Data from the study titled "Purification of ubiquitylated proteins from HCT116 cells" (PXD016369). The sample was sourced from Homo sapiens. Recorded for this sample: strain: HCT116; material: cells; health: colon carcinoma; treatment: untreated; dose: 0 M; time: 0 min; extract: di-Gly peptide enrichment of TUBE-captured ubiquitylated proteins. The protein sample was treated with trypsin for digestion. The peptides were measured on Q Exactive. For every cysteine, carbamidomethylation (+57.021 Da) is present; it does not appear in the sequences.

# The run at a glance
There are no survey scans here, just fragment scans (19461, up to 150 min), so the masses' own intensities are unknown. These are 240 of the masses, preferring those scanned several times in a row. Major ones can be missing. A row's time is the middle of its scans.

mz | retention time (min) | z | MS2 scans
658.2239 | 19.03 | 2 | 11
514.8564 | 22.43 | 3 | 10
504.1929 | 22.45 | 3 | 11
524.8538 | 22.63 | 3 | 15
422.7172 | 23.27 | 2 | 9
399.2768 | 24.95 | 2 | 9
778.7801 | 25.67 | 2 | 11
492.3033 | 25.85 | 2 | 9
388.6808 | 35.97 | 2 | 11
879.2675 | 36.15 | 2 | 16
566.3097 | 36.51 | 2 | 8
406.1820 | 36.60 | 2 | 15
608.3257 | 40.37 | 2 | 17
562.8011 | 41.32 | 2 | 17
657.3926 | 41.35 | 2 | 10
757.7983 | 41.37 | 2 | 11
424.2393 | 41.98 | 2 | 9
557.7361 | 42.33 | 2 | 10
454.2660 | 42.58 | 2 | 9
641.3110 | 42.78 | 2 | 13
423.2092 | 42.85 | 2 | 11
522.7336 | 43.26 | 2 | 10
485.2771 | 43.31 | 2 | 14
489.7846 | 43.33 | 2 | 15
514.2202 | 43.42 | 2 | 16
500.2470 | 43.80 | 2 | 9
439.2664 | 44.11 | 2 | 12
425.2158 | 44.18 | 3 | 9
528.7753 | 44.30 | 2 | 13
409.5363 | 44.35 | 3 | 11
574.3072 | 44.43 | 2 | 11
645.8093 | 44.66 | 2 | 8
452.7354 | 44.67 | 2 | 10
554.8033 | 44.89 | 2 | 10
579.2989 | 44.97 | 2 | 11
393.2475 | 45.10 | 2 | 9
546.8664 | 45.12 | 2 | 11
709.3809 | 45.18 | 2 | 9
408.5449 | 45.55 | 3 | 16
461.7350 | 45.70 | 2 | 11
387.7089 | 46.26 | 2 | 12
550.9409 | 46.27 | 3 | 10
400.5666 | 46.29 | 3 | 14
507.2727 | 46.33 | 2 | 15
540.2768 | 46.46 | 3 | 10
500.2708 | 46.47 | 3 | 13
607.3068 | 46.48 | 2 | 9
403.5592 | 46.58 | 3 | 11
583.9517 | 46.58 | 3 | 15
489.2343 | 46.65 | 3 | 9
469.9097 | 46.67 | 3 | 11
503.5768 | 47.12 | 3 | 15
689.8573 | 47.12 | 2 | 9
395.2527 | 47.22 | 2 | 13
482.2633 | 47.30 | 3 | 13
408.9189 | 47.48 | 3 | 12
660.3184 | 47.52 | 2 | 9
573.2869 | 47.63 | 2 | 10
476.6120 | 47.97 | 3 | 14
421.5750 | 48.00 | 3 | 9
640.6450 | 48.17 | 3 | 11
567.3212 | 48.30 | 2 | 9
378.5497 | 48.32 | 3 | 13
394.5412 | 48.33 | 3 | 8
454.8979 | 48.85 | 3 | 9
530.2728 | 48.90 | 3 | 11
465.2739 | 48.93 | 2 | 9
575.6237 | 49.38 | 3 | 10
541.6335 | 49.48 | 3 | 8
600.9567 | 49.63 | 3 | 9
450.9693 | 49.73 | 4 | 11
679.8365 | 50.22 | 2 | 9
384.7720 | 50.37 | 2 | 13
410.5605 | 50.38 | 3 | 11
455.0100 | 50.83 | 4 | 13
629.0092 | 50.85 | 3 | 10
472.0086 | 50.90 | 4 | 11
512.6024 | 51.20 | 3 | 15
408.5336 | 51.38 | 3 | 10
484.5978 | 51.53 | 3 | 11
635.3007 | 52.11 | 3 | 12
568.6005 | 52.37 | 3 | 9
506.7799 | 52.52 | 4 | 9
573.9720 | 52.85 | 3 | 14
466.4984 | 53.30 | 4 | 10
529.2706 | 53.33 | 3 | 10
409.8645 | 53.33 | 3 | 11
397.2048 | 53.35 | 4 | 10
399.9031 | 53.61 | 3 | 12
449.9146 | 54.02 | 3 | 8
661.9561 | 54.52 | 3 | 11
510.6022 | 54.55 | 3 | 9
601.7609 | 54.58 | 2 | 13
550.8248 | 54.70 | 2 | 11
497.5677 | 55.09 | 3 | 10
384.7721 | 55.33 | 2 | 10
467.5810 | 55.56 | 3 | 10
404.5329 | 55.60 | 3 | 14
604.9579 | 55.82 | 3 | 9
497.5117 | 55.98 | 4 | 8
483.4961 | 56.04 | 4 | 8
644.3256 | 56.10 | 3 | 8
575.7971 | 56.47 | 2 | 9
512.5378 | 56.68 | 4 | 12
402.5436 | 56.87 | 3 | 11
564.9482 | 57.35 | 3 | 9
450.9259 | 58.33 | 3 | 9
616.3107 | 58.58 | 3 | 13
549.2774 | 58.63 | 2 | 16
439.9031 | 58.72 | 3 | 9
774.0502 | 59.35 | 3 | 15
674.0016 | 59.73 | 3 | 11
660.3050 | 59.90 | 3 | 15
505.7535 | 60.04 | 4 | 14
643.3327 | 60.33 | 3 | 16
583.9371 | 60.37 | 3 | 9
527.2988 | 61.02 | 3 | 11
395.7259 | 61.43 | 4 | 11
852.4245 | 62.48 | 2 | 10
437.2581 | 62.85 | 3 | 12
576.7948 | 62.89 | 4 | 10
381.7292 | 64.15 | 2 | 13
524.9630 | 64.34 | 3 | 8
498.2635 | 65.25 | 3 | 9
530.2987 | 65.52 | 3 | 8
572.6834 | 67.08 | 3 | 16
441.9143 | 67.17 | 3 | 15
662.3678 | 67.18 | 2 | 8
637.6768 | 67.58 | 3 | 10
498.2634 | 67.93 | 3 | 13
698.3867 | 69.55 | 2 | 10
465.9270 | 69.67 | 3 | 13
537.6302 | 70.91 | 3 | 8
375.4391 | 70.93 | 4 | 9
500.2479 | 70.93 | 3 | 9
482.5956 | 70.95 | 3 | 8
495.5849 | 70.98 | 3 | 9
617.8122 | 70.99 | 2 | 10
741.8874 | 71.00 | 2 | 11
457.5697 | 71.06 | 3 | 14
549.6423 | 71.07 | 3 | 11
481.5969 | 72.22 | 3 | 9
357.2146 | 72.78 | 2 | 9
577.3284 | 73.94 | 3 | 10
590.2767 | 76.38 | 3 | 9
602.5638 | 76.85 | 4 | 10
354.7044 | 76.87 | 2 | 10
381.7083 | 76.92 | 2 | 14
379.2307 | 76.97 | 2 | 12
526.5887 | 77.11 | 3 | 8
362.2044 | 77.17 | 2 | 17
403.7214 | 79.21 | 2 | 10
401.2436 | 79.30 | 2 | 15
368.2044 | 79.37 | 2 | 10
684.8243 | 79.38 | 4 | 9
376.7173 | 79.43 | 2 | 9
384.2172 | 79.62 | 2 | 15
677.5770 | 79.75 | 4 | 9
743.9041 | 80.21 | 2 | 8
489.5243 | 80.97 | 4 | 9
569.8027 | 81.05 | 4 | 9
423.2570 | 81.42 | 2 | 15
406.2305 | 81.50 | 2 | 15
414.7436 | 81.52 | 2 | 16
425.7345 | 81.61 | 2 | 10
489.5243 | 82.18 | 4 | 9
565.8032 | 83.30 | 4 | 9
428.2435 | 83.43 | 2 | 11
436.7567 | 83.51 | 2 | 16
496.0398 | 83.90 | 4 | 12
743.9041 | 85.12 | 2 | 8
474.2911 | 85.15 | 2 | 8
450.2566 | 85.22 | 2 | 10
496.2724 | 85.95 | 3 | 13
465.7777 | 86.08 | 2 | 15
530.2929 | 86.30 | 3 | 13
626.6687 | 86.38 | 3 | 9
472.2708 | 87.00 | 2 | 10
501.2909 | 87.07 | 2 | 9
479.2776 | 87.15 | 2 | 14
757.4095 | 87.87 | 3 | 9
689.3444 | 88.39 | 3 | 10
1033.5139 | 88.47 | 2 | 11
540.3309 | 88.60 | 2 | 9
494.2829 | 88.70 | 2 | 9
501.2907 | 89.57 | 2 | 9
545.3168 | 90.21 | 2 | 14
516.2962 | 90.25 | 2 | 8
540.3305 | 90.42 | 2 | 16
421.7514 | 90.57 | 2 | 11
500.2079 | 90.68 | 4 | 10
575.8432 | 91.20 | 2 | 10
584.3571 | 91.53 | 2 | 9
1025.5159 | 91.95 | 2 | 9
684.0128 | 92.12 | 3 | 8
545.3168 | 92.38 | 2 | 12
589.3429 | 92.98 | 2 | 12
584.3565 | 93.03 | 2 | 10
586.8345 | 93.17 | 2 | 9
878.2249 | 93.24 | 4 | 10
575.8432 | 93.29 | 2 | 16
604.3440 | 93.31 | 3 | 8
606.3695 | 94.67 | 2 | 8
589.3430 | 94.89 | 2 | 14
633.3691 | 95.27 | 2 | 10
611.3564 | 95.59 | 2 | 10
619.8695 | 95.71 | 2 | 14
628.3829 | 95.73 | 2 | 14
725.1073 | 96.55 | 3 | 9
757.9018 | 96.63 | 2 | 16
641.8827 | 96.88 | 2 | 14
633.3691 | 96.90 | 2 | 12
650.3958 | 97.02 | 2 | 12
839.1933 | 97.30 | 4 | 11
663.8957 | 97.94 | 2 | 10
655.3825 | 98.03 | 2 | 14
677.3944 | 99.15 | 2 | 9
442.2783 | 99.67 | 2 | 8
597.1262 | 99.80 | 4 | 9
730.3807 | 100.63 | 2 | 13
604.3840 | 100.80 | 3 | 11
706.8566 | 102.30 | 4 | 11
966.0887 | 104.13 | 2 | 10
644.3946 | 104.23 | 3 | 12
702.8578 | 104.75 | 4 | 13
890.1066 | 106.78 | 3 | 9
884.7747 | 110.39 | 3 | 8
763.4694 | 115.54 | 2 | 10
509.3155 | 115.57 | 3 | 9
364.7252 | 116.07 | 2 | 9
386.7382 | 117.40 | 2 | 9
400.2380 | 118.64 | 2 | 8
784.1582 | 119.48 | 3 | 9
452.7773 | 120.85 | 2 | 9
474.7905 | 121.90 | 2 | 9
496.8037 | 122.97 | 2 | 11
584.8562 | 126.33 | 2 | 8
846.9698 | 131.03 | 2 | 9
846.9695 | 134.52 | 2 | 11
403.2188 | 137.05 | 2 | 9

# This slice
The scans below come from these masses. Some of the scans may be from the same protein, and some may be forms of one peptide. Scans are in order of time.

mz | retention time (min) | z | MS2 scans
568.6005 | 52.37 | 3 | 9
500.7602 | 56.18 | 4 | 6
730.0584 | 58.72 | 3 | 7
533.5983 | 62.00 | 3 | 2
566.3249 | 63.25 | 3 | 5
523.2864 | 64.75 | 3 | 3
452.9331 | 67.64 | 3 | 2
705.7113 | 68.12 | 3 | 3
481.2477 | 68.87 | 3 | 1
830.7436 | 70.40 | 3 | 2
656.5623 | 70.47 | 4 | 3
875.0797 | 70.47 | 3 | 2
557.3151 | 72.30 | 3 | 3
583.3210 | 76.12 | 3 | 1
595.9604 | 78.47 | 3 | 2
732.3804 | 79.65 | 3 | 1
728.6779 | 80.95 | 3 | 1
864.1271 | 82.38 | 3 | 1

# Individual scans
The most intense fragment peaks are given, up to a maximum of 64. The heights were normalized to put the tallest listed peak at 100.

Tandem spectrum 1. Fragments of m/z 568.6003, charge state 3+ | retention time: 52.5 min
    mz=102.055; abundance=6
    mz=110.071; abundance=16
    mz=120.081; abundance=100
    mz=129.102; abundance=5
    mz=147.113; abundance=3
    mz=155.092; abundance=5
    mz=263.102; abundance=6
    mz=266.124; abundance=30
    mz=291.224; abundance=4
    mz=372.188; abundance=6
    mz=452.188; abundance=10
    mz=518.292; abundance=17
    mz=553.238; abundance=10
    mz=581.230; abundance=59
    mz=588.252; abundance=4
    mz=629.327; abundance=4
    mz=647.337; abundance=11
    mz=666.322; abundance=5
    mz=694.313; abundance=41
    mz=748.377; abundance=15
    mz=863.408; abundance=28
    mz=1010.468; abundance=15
Proposed peptide: HQEGEIFDTEK[GG]EK (98%)
Protein: Large ribosomal subunit protein eL6 (RPL6, Q02878)
Annotated peaks:
m/z 120.081: imm(F)
m/z 581.230: b5
m/z 694.313: b6
m/z 266.124: b2
m/z 863.408: y6
m/z 518.292: y3
m/z 110.071: imm(H)
m/z 748.377: y5
m/z 1010.468: y7
m/z 647.337: y4
m/z 452.188: b4
m/z 553.238: a5
m/z 372.188: internal EK[GG]
m/z 102.055: imm(E)
m/z 263.102: internal FD
m/z 666.322: a6
m/z 129.102: y1-18
m/z 629.327: y4-18
m/z 147.113: y1

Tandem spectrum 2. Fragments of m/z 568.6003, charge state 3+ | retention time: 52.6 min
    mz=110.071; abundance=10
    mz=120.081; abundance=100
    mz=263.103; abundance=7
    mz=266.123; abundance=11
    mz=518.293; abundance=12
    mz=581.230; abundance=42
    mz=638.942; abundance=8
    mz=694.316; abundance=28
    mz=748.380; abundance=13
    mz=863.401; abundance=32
Same precursor as scan 1 and at about the same time. Shared peaks include scan 1's b2, b5, b6, y3, y5 and y6.
Proposed peptide: HQEGEIFDTEK[GG]EK (95%) / HQEGEIFDTEKEK[GG] (5%)
Protein: Large ribosomal subunit protein eL6 (RPL6, Q02878)
Annotated peaks (top candidate):
m/z 120.081: imm(F)
m/z 581.230: b5
m/z 863.401: y6
m/z 694.316: b6
m/z 748.380: y5
m/z 518.293: y3
m/z 266.123: b2
m/z 110.071: imm(H)
m/z 263.103: internal FD

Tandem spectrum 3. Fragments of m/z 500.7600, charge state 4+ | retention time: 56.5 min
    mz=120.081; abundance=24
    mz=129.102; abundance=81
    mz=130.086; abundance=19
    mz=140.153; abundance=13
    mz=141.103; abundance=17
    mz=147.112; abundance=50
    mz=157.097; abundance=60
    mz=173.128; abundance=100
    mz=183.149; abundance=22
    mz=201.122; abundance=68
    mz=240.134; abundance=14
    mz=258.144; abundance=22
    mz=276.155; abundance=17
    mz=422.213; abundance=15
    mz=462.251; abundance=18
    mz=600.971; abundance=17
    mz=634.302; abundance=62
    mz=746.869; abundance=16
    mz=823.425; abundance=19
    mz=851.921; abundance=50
Proposed peptide: ISPPIKEEETK[GG]GDSVEK (55%) / ISPPIK[GG]EEETKGDSVEK (35%)
Protein: Zinc finger CCCH domain-containing protein 14 (ZC3H14, Q6PJT7)
Annotated peaks (top candidate):
m/z 173.128: a2
m/z 129.102: y1-18
m/z 201.122: b2
m/z 634.302: y6
m/z 147.112: y1
m/z 851.921: y14(2+)
m/z 258.144: y2-18
m/z 130.086: y1-17
m/z 462.251: y4
m/z 276.155: y2
m/z 746.869: y12(2+)

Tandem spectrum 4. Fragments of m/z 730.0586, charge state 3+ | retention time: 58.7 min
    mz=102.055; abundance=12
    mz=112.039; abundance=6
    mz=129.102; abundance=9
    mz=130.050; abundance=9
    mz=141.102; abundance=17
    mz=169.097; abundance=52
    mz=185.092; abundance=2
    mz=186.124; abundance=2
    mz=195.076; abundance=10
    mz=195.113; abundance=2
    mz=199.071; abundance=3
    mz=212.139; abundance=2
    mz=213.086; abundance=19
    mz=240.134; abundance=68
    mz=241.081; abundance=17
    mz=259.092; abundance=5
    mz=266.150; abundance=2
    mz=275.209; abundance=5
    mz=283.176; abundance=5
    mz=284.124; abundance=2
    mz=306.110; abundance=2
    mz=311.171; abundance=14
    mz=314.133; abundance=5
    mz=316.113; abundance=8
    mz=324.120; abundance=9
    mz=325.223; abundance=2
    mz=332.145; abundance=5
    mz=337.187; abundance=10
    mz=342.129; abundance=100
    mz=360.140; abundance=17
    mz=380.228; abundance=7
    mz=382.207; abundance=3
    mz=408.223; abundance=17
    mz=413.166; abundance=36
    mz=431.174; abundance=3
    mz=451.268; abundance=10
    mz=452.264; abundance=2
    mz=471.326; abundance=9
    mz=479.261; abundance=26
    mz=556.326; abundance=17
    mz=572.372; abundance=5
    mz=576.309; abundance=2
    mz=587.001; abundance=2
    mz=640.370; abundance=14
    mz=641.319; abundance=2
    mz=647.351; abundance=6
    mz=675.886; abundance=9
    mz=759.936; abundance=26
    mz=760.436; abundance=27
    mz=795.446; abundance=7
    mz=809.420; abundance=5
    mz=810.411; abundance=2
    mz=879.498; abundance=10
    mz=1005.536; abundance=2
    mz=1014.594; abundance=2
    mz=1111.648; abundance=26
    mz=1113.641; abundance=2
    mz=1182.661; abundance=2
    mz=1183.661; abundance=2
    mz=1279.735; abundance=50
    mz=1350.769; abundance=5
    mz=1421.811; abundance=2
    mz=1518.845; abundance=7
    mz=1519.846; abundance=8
Proposed peptide: [Acetyl]-SETAPAAPAAPAPAEK[GG]TPVKK (99%)
Protein: Histone H1.4 (H1-4, P10412)
Annotated peaks:
m/z 342.129: b3-18
m/z 240.134: internal APA
m/z 169.097: internal AP
m/z 1279.735: y11
m/z 413.166: b4-18
m/z 760.436: y14(2+) isotope
m/z 1111.648: y9
m/z 759.936: y14(2+)
m/z 479.261: internal PAAPAA
m/z 408.223: internal PAAPA
m/z 141.102: internal AP-28
m/z 556.326: y9(2+)
m/z 241.081: b2-18
m/z 360.140: b3
m/z 640.370: y11(2+)
m/z 311.171: internal APAA
m/z 102.055: a1
m/z 879.498: y17(2+)
m/z 337.187: internal PAAP
m/z 130.050: b1
m/z 129.102: y1-18
m/z 675.886: y12(2+)
m/z 471.326: y4
m/z 1519.846: y14 isotope
m/z 1518.845: y14
m/z 795.446: y15(2+)
m/z 1350.769: y12
m/z 259.092: b2
m/z 572.372: y5
m/z 275.209: y2
m/z 332.145: a3
m/z 431.174: b4
m/z 266.150: internal PAP
m/z 325.223: internal PVK
m/z 1421.811: y13
m/z 1014.594: y8

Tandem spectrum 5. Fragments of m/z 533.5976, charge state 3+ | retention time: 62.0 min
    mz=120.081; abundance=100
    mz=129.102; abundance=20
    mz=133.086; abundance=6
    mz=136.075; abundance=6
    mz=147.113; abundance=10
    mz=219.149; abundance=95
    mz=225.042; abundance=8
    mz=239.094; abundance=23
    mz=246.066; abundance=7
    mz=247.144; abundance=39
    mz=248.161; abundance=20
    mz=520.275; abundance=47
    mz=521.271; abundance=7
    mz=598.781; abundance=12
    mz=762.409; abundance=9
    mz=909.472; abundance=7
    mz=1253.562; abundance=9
Proposed peptide: VFVGGDDFK[GG]SGQTK (99%)
Protein: Inositol-3-phosphate synthase 1 (ISYNA1, Q9NPH2)
Annotated peaks:
m/z 120.081: imm(F)
m/z 219.149: a2
m/z 520.275: y5
m/z 247.144: b2
m/z 248.161: y2
m/z 129.102: y1-18
m/z 598.781: y10(2+)
m/z 147.113: y1
m/z 762.409: y6
m/z 1253.562: y11
m/z 909.472: y7

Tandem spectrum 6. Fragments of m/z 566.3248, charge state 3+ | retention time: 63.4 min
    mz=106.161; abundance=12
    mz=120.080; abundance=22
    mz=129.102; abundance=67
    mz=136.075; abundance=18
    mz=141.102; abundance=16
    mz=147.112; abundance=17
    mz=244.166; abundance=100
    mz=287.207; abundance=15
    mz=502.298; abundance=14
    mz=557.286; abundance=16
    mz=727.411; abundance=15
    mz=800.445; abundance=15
Proposed peptide: KIDQK[GG]AVDSQILPK (75%) / K[GG]IDQKAVDSQILPK (10%)
Protein: Large ribosomal subunit protein eL6 (RPL6, Q02878)
Annotated peaks (top candidate):
m/z 244.166: y2
m/z 129.102: y1-18
m/z 147.112: y1
m/z 727.411: b5
m/z 800.445: y7

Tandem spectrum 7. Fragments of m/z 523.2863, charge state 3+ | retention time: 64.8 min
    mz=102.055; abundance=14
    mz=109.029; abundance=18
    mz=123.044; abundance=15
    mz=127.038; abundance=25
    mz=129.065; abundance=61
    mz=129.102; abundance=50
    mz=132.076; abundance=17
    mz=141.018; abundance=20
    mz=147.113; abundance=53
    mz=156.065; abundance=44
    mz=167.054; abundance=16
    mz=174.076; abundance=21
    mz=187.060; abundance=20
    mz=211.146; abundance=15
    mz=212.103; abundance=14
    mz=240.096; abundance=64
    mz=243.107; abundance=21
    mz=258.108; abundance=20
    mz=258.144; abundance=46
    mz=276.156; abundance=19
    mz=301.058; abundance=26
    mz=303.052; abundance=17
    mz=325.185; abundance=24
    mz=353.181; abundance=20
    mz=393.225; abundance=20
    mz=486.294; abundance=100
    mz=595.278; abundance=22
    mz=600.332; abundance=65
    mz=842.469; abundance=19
Proposed peptide: EQLNQIK[GG]NPIEK (99%)
Protein: Protein jagged-1 (JAG1, P78504)
Annotated peaks:
m/z 486.294: y4
m/z 600.332: y5
m/z 240.096: b2-18
m/z 147.113: y1
m/z 129.102: y1-18
m/z 258.144: y2-18
m/z 325.185: internal NPI
m/z 595.278: b5-18
m/z 243.107: internal NQ
m/z 353.181: b3-18
m/z 258.108: b2
m/z 842.469: y6
m/z 276.156: y2
m/z 212.103: internal NP
m/z 102.055: a1

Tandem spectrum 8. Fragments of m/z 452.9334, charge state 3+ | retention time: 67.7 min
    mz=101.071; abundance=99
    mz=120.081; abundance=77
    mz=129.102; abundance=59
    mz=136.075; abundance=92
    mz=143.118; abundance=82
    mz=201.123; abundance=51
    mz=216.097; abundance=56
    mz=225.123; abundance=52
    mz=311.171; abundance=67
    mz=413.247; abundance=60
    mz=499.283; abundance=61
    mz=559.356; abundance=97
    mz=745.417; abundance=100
Proposed peptide: LSQLGLDAGK[GG]IK (90%)
Protein: TGF-beta-activated kinase 1 and MAP3K7-binding protein 1 (TAB1, Q15750)
Annotated peaks:
m/z 745.417: y6
m/z 101.071: imm(Q)
m/z 559.356: y4
m/z 311.171: b3-18
m/z 499.283: b5
m/z 413.247: internal GK[GG]I
m/z 129.102: y1-18
m/z 201.123: b2

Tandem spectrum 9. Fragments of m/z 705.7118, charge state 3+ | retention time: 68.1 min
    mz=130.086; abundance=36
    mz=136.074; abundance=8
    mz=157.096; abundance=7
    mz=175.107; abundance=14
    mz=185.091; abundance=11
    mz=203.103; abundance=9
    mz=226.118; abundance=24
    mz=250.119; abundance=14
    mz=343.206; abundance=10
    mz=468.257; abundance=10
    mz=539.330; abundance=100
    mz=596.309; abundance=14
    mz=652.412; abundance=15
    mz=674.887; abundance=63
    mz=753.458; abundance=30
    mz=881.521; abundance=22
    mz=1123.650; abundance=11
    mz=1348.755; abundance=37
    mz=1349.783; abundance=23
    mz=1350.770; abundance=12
Proposed peptide: TTNYSTVPQK[GG]QTLPVAPR (90%)
Protein: Zinc finger CCCH domain-containing protein 14 (ZC3H14, Q6PJT7)
Annotated peaks:
m/z 539.330: y5
m/z 674.887: y11(2+)
m/z 1348.755: y11
m/z 753.458: y7
m/z 226.118: internal PQ
m/z 881.521: y8
m/z 652.412: y6
m/z 175.107: a2
m/z 185.091: b2-18
m/z 1123.650: y9
m/z 343.206: y3
m/z 468.257: internal PQK[GG]
m/z 203.103: b2
m/z 136.074: imm(Y)

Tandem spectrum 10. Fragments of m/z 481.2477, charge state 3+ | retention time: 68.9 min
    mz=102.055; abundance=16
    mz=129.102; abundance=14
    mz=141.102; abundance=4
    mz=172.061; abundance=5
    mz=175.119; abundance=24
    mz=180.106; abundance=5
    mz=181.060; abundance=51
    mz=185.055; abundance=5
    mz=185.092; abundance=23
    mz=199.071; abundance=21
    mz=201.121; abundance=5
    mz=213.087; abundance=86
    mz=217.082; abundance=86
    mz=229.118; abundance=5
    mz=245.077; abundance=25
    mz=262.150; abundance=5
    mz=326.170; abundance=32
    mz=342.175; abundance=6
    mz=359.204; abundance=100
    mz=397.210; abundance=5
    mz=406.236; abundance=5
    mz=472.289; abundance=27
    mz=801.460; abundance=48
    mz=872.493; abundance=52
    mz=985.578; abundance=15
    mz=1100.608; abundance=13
Proposed peptide: DEPDIASK[GG]IPSR (99%)
Protein: Protein ITPRID2 (ITPRID2, P28290)
Annotated peaks:
m/z 359.204: y3
m/z 213.087: internal PD
m/z 217.082: a2
m/z 872.493: y7
m/z 801.460: y6
m/z 326.170: internal PDI
m/z 472.289: y4
m/z 245.077: b2
m/z 175.119: y1
m/z 185.092: internal PS
m/z 102.055: imm(E)
m/z 985.578: y8
m/z 1100.608: y9
m/z 342.175: y3-17
m/z 397.210: internal PDIA
m/z 229.118: internal DI
m/z 201.121: internal DI-28
m/z 262.150: y2
m/z 180.106: y3(2+)

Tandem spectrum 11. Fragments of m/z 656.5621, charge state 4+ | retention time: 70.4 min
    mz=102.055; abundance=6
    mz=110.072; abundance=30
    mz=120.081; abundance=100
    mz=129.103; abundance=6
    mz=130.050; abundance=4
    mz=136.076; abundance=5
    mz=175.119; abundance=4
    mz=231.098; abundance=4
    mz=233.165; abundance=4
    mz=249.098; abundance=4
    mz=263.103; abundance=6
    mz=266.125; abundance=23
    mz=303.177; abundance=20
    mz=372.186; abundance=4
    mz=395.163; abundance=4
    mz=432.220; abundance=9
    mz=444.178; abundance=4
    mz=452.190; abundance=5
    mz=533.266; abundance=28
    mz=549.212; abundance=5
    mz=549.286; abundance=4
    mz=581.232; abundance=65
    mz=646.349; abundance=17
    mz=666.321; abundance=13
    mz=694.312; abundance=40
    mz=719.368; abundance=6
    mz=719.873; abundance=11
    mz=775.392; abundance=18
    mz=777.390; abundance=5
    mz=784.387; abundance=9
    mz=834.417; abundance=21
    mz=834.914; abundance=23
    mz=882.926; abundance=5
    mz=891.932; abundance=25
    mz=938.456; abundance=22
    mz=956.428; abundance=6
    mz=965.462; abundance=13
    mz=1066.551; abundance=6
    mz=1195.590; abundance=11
Relative to scan 1, the neutral mass is about 919.44 Da heavier. Recurring here: that scan's b2, b4, b5 and b6. Moved by the same mass: scan 1's y1 to 1066.551 (y8 here).
Proposed peptide: HQEGEIFDTEK[GG]EKYEITEQR (98%)
Protein: Large ribosomal subunit protein eL6 (RPL6, Q02878)
Annotated peaks:
m/z 120.081: imm(F)
m/z 581.232: b5
m/z 694.312: b6
m/z 110.072: imm(H)
m/z 533.266: y4
m/z 891.932: y13(2+)
m/z 834.914: y12(2+) isotope
m/z 266.125: b2
m/z 938.456: y7
m/z 834.417: y12(2+)
m/z 303.177: y2
m/z 775.392: y6
m/z 646.349: y5
m/z 666.321: a6
m/z 965.462: y14(2+)
m/z 1195.590: y9
m/z 432.220: y3
m/z 263.103: internal FD
m/z 1066.551: y8
m/z 102.055: imm(E)
m/z 719.368: y10(2+)
m/z 136.076: imm(Y)
m/z 452.190: b4
m/z 882.926: y13-18(2+)
m/z 395.163: b3
m/z 249.098: b2-17
m/z 175.119: y1
m/z 372.186: internal EK[GG]
m/z 231.098: internal TE

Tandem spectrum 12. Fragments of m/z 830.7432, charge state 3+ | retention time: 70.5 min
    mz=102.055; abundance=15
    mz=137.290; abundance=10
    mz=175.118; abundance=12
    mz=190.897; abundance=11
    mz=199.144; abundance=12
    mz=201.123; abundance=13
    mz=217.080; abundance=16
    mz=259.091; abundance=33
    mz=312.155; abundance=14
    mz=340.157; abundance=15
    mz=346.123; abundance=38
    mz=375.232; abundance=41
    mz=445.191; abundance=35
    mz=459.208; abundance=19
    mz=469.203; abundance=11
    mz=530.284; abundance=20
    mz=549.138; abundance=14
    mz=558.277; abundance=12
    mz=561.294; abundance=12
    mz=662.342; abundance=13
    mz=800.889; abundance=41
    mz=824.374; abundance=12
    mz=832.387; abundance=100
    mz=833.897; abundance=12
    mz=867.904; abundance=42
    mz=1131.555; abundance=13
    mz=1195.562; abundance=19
Proposed peptide: LSEEVVVAPNQESGM[Oxidation]K[GG]TADSLR (90%)
Protein: Zinc finger CCCH domain-containing protein 14 (ZC3H14, Q6PJT7)
Annotated peaks:
m/z 832.387: y14(2+)
m/z 867.904: y15(2+)
m/z 375.232: y3
m/z 346.123: internal SEE
m/z 445.191: internal SEEV
m/z 259.091: internal EE
m/z 459.208: b4
m/z 1195.562: y10
m/z 217.080: internal SE
m/z 340.157: internal PNQ
m/z 102.055: imm(E)
m/z 312.155: b3-18
m/z 201.123: b2
m/z 662.342: y6
m/z 558.277: b5
m/z 561.294: y5
m/z 199.144: internal VV
m/z 175.118: y1
m/z 469.203: internal PNQE

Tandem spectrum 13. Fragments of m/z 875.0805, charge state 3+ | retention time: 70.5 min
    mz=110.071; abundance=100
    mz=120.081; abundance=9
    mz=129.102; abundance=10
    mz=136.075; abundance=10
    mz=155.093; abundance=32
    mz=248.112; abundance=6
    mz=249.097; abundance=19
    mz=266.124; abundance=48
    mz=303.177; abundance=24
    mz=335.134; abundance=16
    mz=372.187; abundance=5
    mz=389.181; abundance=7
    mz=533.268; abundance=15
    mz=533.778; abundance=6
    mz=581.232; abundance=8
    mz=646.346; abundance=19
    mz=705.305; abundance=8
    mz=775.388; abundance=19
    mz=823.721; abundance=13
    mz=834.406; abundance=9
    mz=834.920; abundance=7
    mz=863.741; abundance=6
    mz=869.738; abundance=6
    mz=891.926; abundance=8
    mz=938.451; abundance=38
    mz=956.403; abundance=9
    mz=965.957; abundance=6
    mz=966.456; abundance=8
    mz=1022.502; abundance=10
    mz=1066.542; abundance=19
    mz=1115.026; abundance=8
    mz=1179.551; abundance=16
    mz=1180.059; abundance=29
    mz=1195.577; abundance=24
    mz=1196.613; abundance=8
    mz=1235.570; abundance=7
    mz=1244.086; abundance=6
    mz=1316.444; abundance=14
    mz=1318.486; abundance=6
Same neutral mass as scan 11, in a different charge state and at about the same time. Recurring here: that scan's y4, y5, y6, y7, y8, y9, y12(2+) and y13(2+).
Proposed peptide: HQEGEIFDTEK[GG]EKYEITEQR (99%)
Protein: Large ribosomal subunit protein eL6 (RPL6, Q02878)
Annotated peaks:
m/z 110.071: imm(H)
m/z 266.124: b2
m/z 938.451: y7
m/z 1180.059: y18(2+) isotope
m/z 303.177: y2
m/z 1195.577: y9
m/z 1066.542: y8
m/z 775.388: y6
m/z 646.346: y5
m/z 249.097: b2-17
m/z 1179.551: y18(2+)
m/z 533.268: y4
m/z 136.075: imm(Y)
m/z 834.406: y12(2+)
m/z 120.081: imm(F)
m/z 956.403: b8
m/z 581.232: b5
m/z 891.926: y13(2+)
m/z 1115.026: y17(2+)
m/z 533.778: y8(2+)
m/z 248.112: b2-18
m/z 372.187: internal EK[GG]

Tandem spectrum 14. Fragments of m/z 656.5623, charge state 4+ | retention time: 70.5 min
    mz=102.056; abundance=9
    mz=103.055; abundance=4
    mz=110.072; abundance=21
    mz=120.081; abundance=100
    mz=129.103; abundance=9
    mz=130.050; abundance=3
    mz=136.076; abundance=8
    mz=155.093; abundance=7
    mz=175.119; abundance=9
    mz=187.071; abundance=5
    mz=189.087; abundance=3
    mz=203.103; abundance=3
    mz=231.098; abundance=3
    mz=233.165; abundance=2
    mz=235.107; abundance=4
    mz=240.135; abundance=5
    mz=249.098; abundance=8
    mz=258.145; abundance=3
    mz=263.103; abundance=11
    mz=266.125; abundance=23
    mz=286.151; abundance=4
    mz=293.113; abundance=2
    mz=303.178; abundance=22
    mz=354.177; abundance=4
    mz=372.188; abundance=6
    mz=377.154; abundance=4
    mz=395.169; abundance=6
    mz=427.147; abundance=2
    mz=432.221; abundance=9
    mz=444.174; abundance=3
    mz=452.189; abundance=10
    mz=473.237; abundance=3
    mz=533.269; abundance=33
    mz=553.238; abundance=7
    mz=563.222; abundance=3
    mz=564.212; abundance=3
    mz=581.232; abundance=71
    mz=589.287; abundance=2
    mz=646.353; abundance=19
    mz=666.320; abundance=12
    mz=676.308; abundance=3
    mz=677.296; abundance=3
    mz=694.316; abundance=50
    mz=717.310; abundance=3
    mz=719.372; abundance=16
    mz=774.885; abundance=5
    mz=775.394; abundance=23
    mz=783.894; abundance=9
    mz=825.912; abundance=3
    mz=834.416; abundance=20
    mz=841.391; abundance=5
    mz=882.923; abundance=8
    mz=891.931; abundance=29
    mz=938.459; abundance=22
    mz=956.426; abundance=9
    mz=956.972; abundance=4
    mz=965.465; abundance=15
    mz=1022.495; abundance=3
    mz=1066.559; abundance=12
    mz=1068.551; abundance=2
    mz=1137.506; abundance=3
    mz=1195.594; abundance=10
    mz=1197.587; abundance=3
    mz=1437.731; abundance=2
The same neutral mass as scan 13, in a different charge state and at about the same time. The peaks in common include scan 13's y4, y5, y6, y7, y8, y9, y12(2+) and y13(2+).
Proposed peptide: HQEGEIFDTEK[GG]EKYEITEQR (98%)
Protein: Large ribosomal subunit protein eL6 (RPL6, Q02878)
Annotated peaks:
m/z 120.081: imm(F)
m/z 581.232: b5
m/z 694.316: b6
m/z 533.269: y4
m/z 891.931: y13(2+)
m/z 266.125: b2
m/z 775.394: y6
m/z 938.459: y7
m/z 303.178: y2
m/z 110.072: imm(H)
m/z 834.416: y12(2+)
m/z 646.353: y5
m/z 719.372: y10(2+)
m/z 965.465: y14(2+)
m/z 1066.559: y8
m/z 666.320: a6
m/z 263.103: internal FD
m/z 1195.594: y9
m/z 452.189: b4
m/z 783.894: y11(2+)
m/z 432.221: y3
m/z 102.056: imm(E)
m/z 175.119: y1
m/z 882.923: y13-18(2+)
m/z 136.076: imm(Y)
m/z 249.098: b2-17
m/z 553.238: a5
m/z 395.169: b3
m/z 372.188: internal EK[GG]
m/z 774.885: y11-18(2+)
m/z 240.135: internal EK-18
m/z 187.071: internal EG
m/z 841.391: b7
m/z 377.154: b3-18
m/z 235.107: internal FD-28
m/z 286.151: y2-17
m/z 354.177: internal EK[GG]-18
m/z 677.296: b6-17
m/z 444.174: internal QEGE
m/z 676.308: b6-18
m/z 563.222: b5-18
m/z 231.098: internal TE
m/z 473.237: internal TEK[GG]
m/z 203.103: internal TE-28
m/z 258.145: internal EK
m/z 1437.731: y10
m/z 293.113: internal YE

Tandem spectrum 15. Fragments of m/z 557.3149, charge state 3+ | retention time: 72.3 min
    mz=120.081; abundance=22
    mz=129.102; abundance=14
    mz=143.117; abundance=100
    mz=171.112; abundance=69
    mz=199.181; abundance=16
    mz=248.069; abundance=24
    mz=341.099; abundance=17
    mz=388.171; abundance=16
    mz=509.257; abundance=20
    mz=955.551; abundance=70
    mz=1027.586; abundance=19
Proposed peptide: AVLSCIAPSAK[GG]TLPK (60%)
Protein: Condensin complex subunit 3 (NCAPG, Q9BPX3), if the peptide is right
Annotated peaks:
m/z 143.117: a2
m/z 955.551: y8
m/z 171.112: b2
m/z 248.069: internal SC
m/z 129.102: y1-18

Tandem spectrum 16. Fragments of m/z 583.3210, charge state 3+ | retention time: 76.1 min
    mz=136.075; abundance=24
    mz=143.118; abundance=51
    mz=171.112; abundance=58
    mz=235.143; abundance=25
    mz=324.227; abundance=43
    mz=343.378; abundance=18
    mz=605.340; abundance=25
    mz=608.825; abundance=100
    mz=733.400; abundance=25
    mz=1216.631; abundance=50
Proposed peptide: VAVYVPGSK[GG]GAPSFVR (90%)
Protein: Eukaryotic translation initiation factor 2A (EIF2A, Q9BY44)
Annotated peaks:
m/z 608.825: y11(2+)
m/z 171.112: b2
m/z 143.118: a2
m/z 1216.631: y11
m/z 733.400: y7
m/z 605.340: y5
m/z 136.075: imm(Y)

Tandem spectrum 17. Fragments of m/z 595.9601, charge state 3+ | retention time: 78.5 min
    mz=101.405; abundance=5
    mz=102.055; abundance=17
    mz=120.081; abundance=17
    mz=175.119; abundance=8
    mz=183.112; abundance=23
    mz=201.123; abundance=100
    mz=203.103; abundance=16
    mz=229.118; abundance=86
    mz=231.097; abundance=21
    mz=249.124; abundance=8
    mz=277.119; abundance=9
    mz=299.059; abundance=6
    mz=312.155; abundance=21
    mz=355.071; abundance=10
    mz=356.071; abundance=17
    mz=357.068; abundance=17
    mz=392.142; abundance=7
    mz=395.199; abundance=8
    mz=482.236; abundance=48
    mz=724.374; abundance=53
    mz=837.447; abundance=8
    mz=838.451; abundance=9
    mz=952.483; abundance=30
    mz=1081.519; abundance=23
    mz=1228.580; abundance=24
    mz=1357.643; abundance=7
Proposed peptide: VEVTEFEDIK[GG]SGYR (99%)
Protein: Protein SET (SET, Q01105) (or a close relative)
Annotated peaks:
m/z 201.123: a2
m/z 229.118: b2
m/z 724.374: y5
m/z 482.236: y4
m/z 952.483: y7
m/z 1228.580: y9
m/z 1081.519: y8
m/z 231.097: internal TE
m/z 120.081: imm(F)
m/z 102.055: imm(E)
m/z 203.103: internal TE-28
m/z 277.119: internal EF
m/z 395.199: y3
m/z 249.124: internal EF-28
m/z 175.119: y1
m/z 837.447: y6
m/z 1357.643: y10
m/z 392.142: internal FED

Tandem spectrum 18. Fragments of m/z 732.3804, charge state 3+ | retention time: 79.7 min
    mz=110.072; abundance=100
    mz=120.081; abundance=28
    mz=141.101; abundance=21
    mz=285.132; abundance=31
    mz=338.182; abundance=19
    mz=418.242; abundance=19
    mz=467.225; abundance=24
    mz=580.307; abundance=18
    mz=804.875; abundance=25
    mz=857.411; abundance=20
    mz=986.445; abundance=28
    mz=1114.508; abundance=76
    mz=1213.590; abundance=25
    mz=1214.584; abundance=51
Proposed peptide: K[GG]LLTQHFVQENYLEYR (99%)
Protein: Melanoma-associated antigen 3 (MAGEA3, P43357)
Annotated peaks:
m/z 110.072: imm(H)
m/z 1114.508: y8
m/z 285.132: internal HF
m/z 986.445: y7
m/z 120.081: imm(F)
m/z 1213.590: y9
m/z 804.875: y12-17(2+)
m/z 467.225: y3
m/z 857.411: y6
m/z 418.242: b6(2+)
m/z 338.182: y2
m/z 580.307: y4

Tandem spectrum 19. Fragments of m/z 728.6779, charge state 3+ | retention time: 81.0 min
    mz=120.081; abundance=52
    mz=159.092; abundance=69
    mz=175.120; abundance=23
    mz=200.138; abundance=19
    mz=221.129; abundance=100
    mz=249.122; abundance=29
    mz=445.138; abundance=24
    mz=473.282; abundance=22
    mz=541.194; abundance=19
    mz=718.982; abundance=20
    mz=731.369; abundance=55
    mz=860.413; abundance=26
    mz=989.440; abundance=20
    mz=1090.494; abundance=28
Proposed peptide: TFNIK[GG]NDFTEEEEAQVR (90%)
Protein: S-phase kinase-associated protein 1 (SKP1, P63208)
Annotated peaks:
m/z 221.129: a2
m/z 731.369: y6
m/z 120.081: imm(F)
m/z 249.122: b2
m/z 1090.494: y9
m/z 860.413: y7
m/z 175.120: y1
m/z 473.282: y4
m/z 989.440: y8

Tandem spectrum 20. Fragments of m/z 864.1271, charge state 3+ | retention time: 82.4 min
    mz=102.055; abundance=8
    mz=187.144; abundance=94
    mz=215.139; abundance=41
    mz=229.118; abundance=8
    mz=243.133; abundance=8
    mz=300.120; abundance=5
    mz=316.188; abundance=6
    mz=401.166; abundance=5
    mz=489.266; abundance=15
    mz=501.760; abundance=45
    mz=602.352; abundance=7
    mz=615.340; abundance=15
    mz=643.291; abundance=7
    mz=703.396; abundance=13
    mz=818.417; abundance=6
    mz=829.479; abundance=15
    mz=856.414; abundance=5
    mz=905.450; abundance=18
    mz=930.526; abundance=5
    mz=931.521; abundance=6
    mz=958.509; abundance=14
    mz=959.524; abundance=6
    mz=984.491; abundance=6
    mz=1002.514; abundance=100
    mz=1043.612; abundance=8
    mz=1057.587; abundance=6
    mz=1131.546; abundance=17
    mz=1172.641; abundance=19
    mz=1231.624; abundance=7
Proposed peptide: no confident match

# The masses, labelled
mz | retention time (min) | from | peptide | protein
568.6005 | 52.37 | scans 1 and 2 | HQEGEIFDTEK[GG]EK | RPL6
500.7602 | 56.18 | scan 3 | ISPPIKEEETK[GG]GDSVEK (site uncertain) | ZC3H14
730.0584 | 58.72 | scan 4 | [Acetyl]-SETAPAAPAAPAPAEK[GG]TPVKK | H1-4
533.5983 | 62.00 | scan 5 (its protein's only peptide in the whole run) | VFVGGDDFK[GG]SGQTK | ISYNA1 (rests on one peptide)
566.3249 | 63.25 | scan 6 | KIDQK[GG]AVDSQILPK (site uncertain) | RPL6
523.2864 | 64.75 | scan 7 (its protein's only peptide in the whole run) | EQLNQIK[GG]NPIEK | JAG1 (rests on one peptide)
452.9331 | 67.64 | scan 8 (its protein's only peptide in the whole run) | LSQLGLDAGK[GG]IK | TAB1 (rests on one peptide)
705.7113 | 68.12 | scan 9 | TTNYSTVPQK[GG]QTLPVAPR | ZC3H14
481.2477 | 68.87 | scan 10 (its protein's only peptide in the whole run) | DEPDIASK[GG]IPSR | ITPRID2 (rests on one peptide)
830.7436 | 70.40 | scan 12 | LSEEVVVAPNQESGM[Oxidation]K[GG]TADSLR | ZC3H14
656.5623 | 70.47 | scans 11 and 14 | HQEGEIFDTEK[GG]EKYEITEQR | RPL6
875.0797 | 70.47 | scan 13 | HQEGEIFDTEK[GG]EKYEITEQR | RPL6
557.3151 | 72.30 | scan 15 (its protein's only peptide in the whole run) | AVLSCIAPSAK[GG]TLPK (uncertain) | NCAPG, if the peptide is right (rests on one peptide)
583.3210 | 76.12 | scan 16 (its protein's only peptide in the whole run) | VAVYVPGSK[GG]GAPSFVR | EIF2A (rests on one peptide)
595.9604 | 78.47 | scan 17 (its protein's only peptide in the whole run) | VEVTEFEDIK[GG]SGYR | SET (or a close relative) (rests on one peptide)
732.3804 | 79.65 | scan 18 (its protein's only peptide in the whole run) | K[GG]LLTQHFVQENYLEYR | MAGEA3 (rests on one peptide)
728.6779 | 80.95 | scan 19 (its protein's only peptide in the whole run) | TFNIK[GG]NDFTEEEEAQVR | SKP1 (rests on one peptide)
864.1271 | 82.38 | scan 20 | no label | -

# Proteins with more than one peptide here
- Scans 1, 2, 6, 11, 13 and 14: 3 peptides of Large ribosomal subunit protein eL6 (RPL6, Q02878). These scans cover residues 227-260 of its 288 residues.
- Scans 3, 9 and 12: 3 peptides of Zinc finger CCCH domain-containing protein 14 (ZC3H14, Q6PJT7). These scans cover residues 369-386, 408-424 and 474-495 of its 736 residues.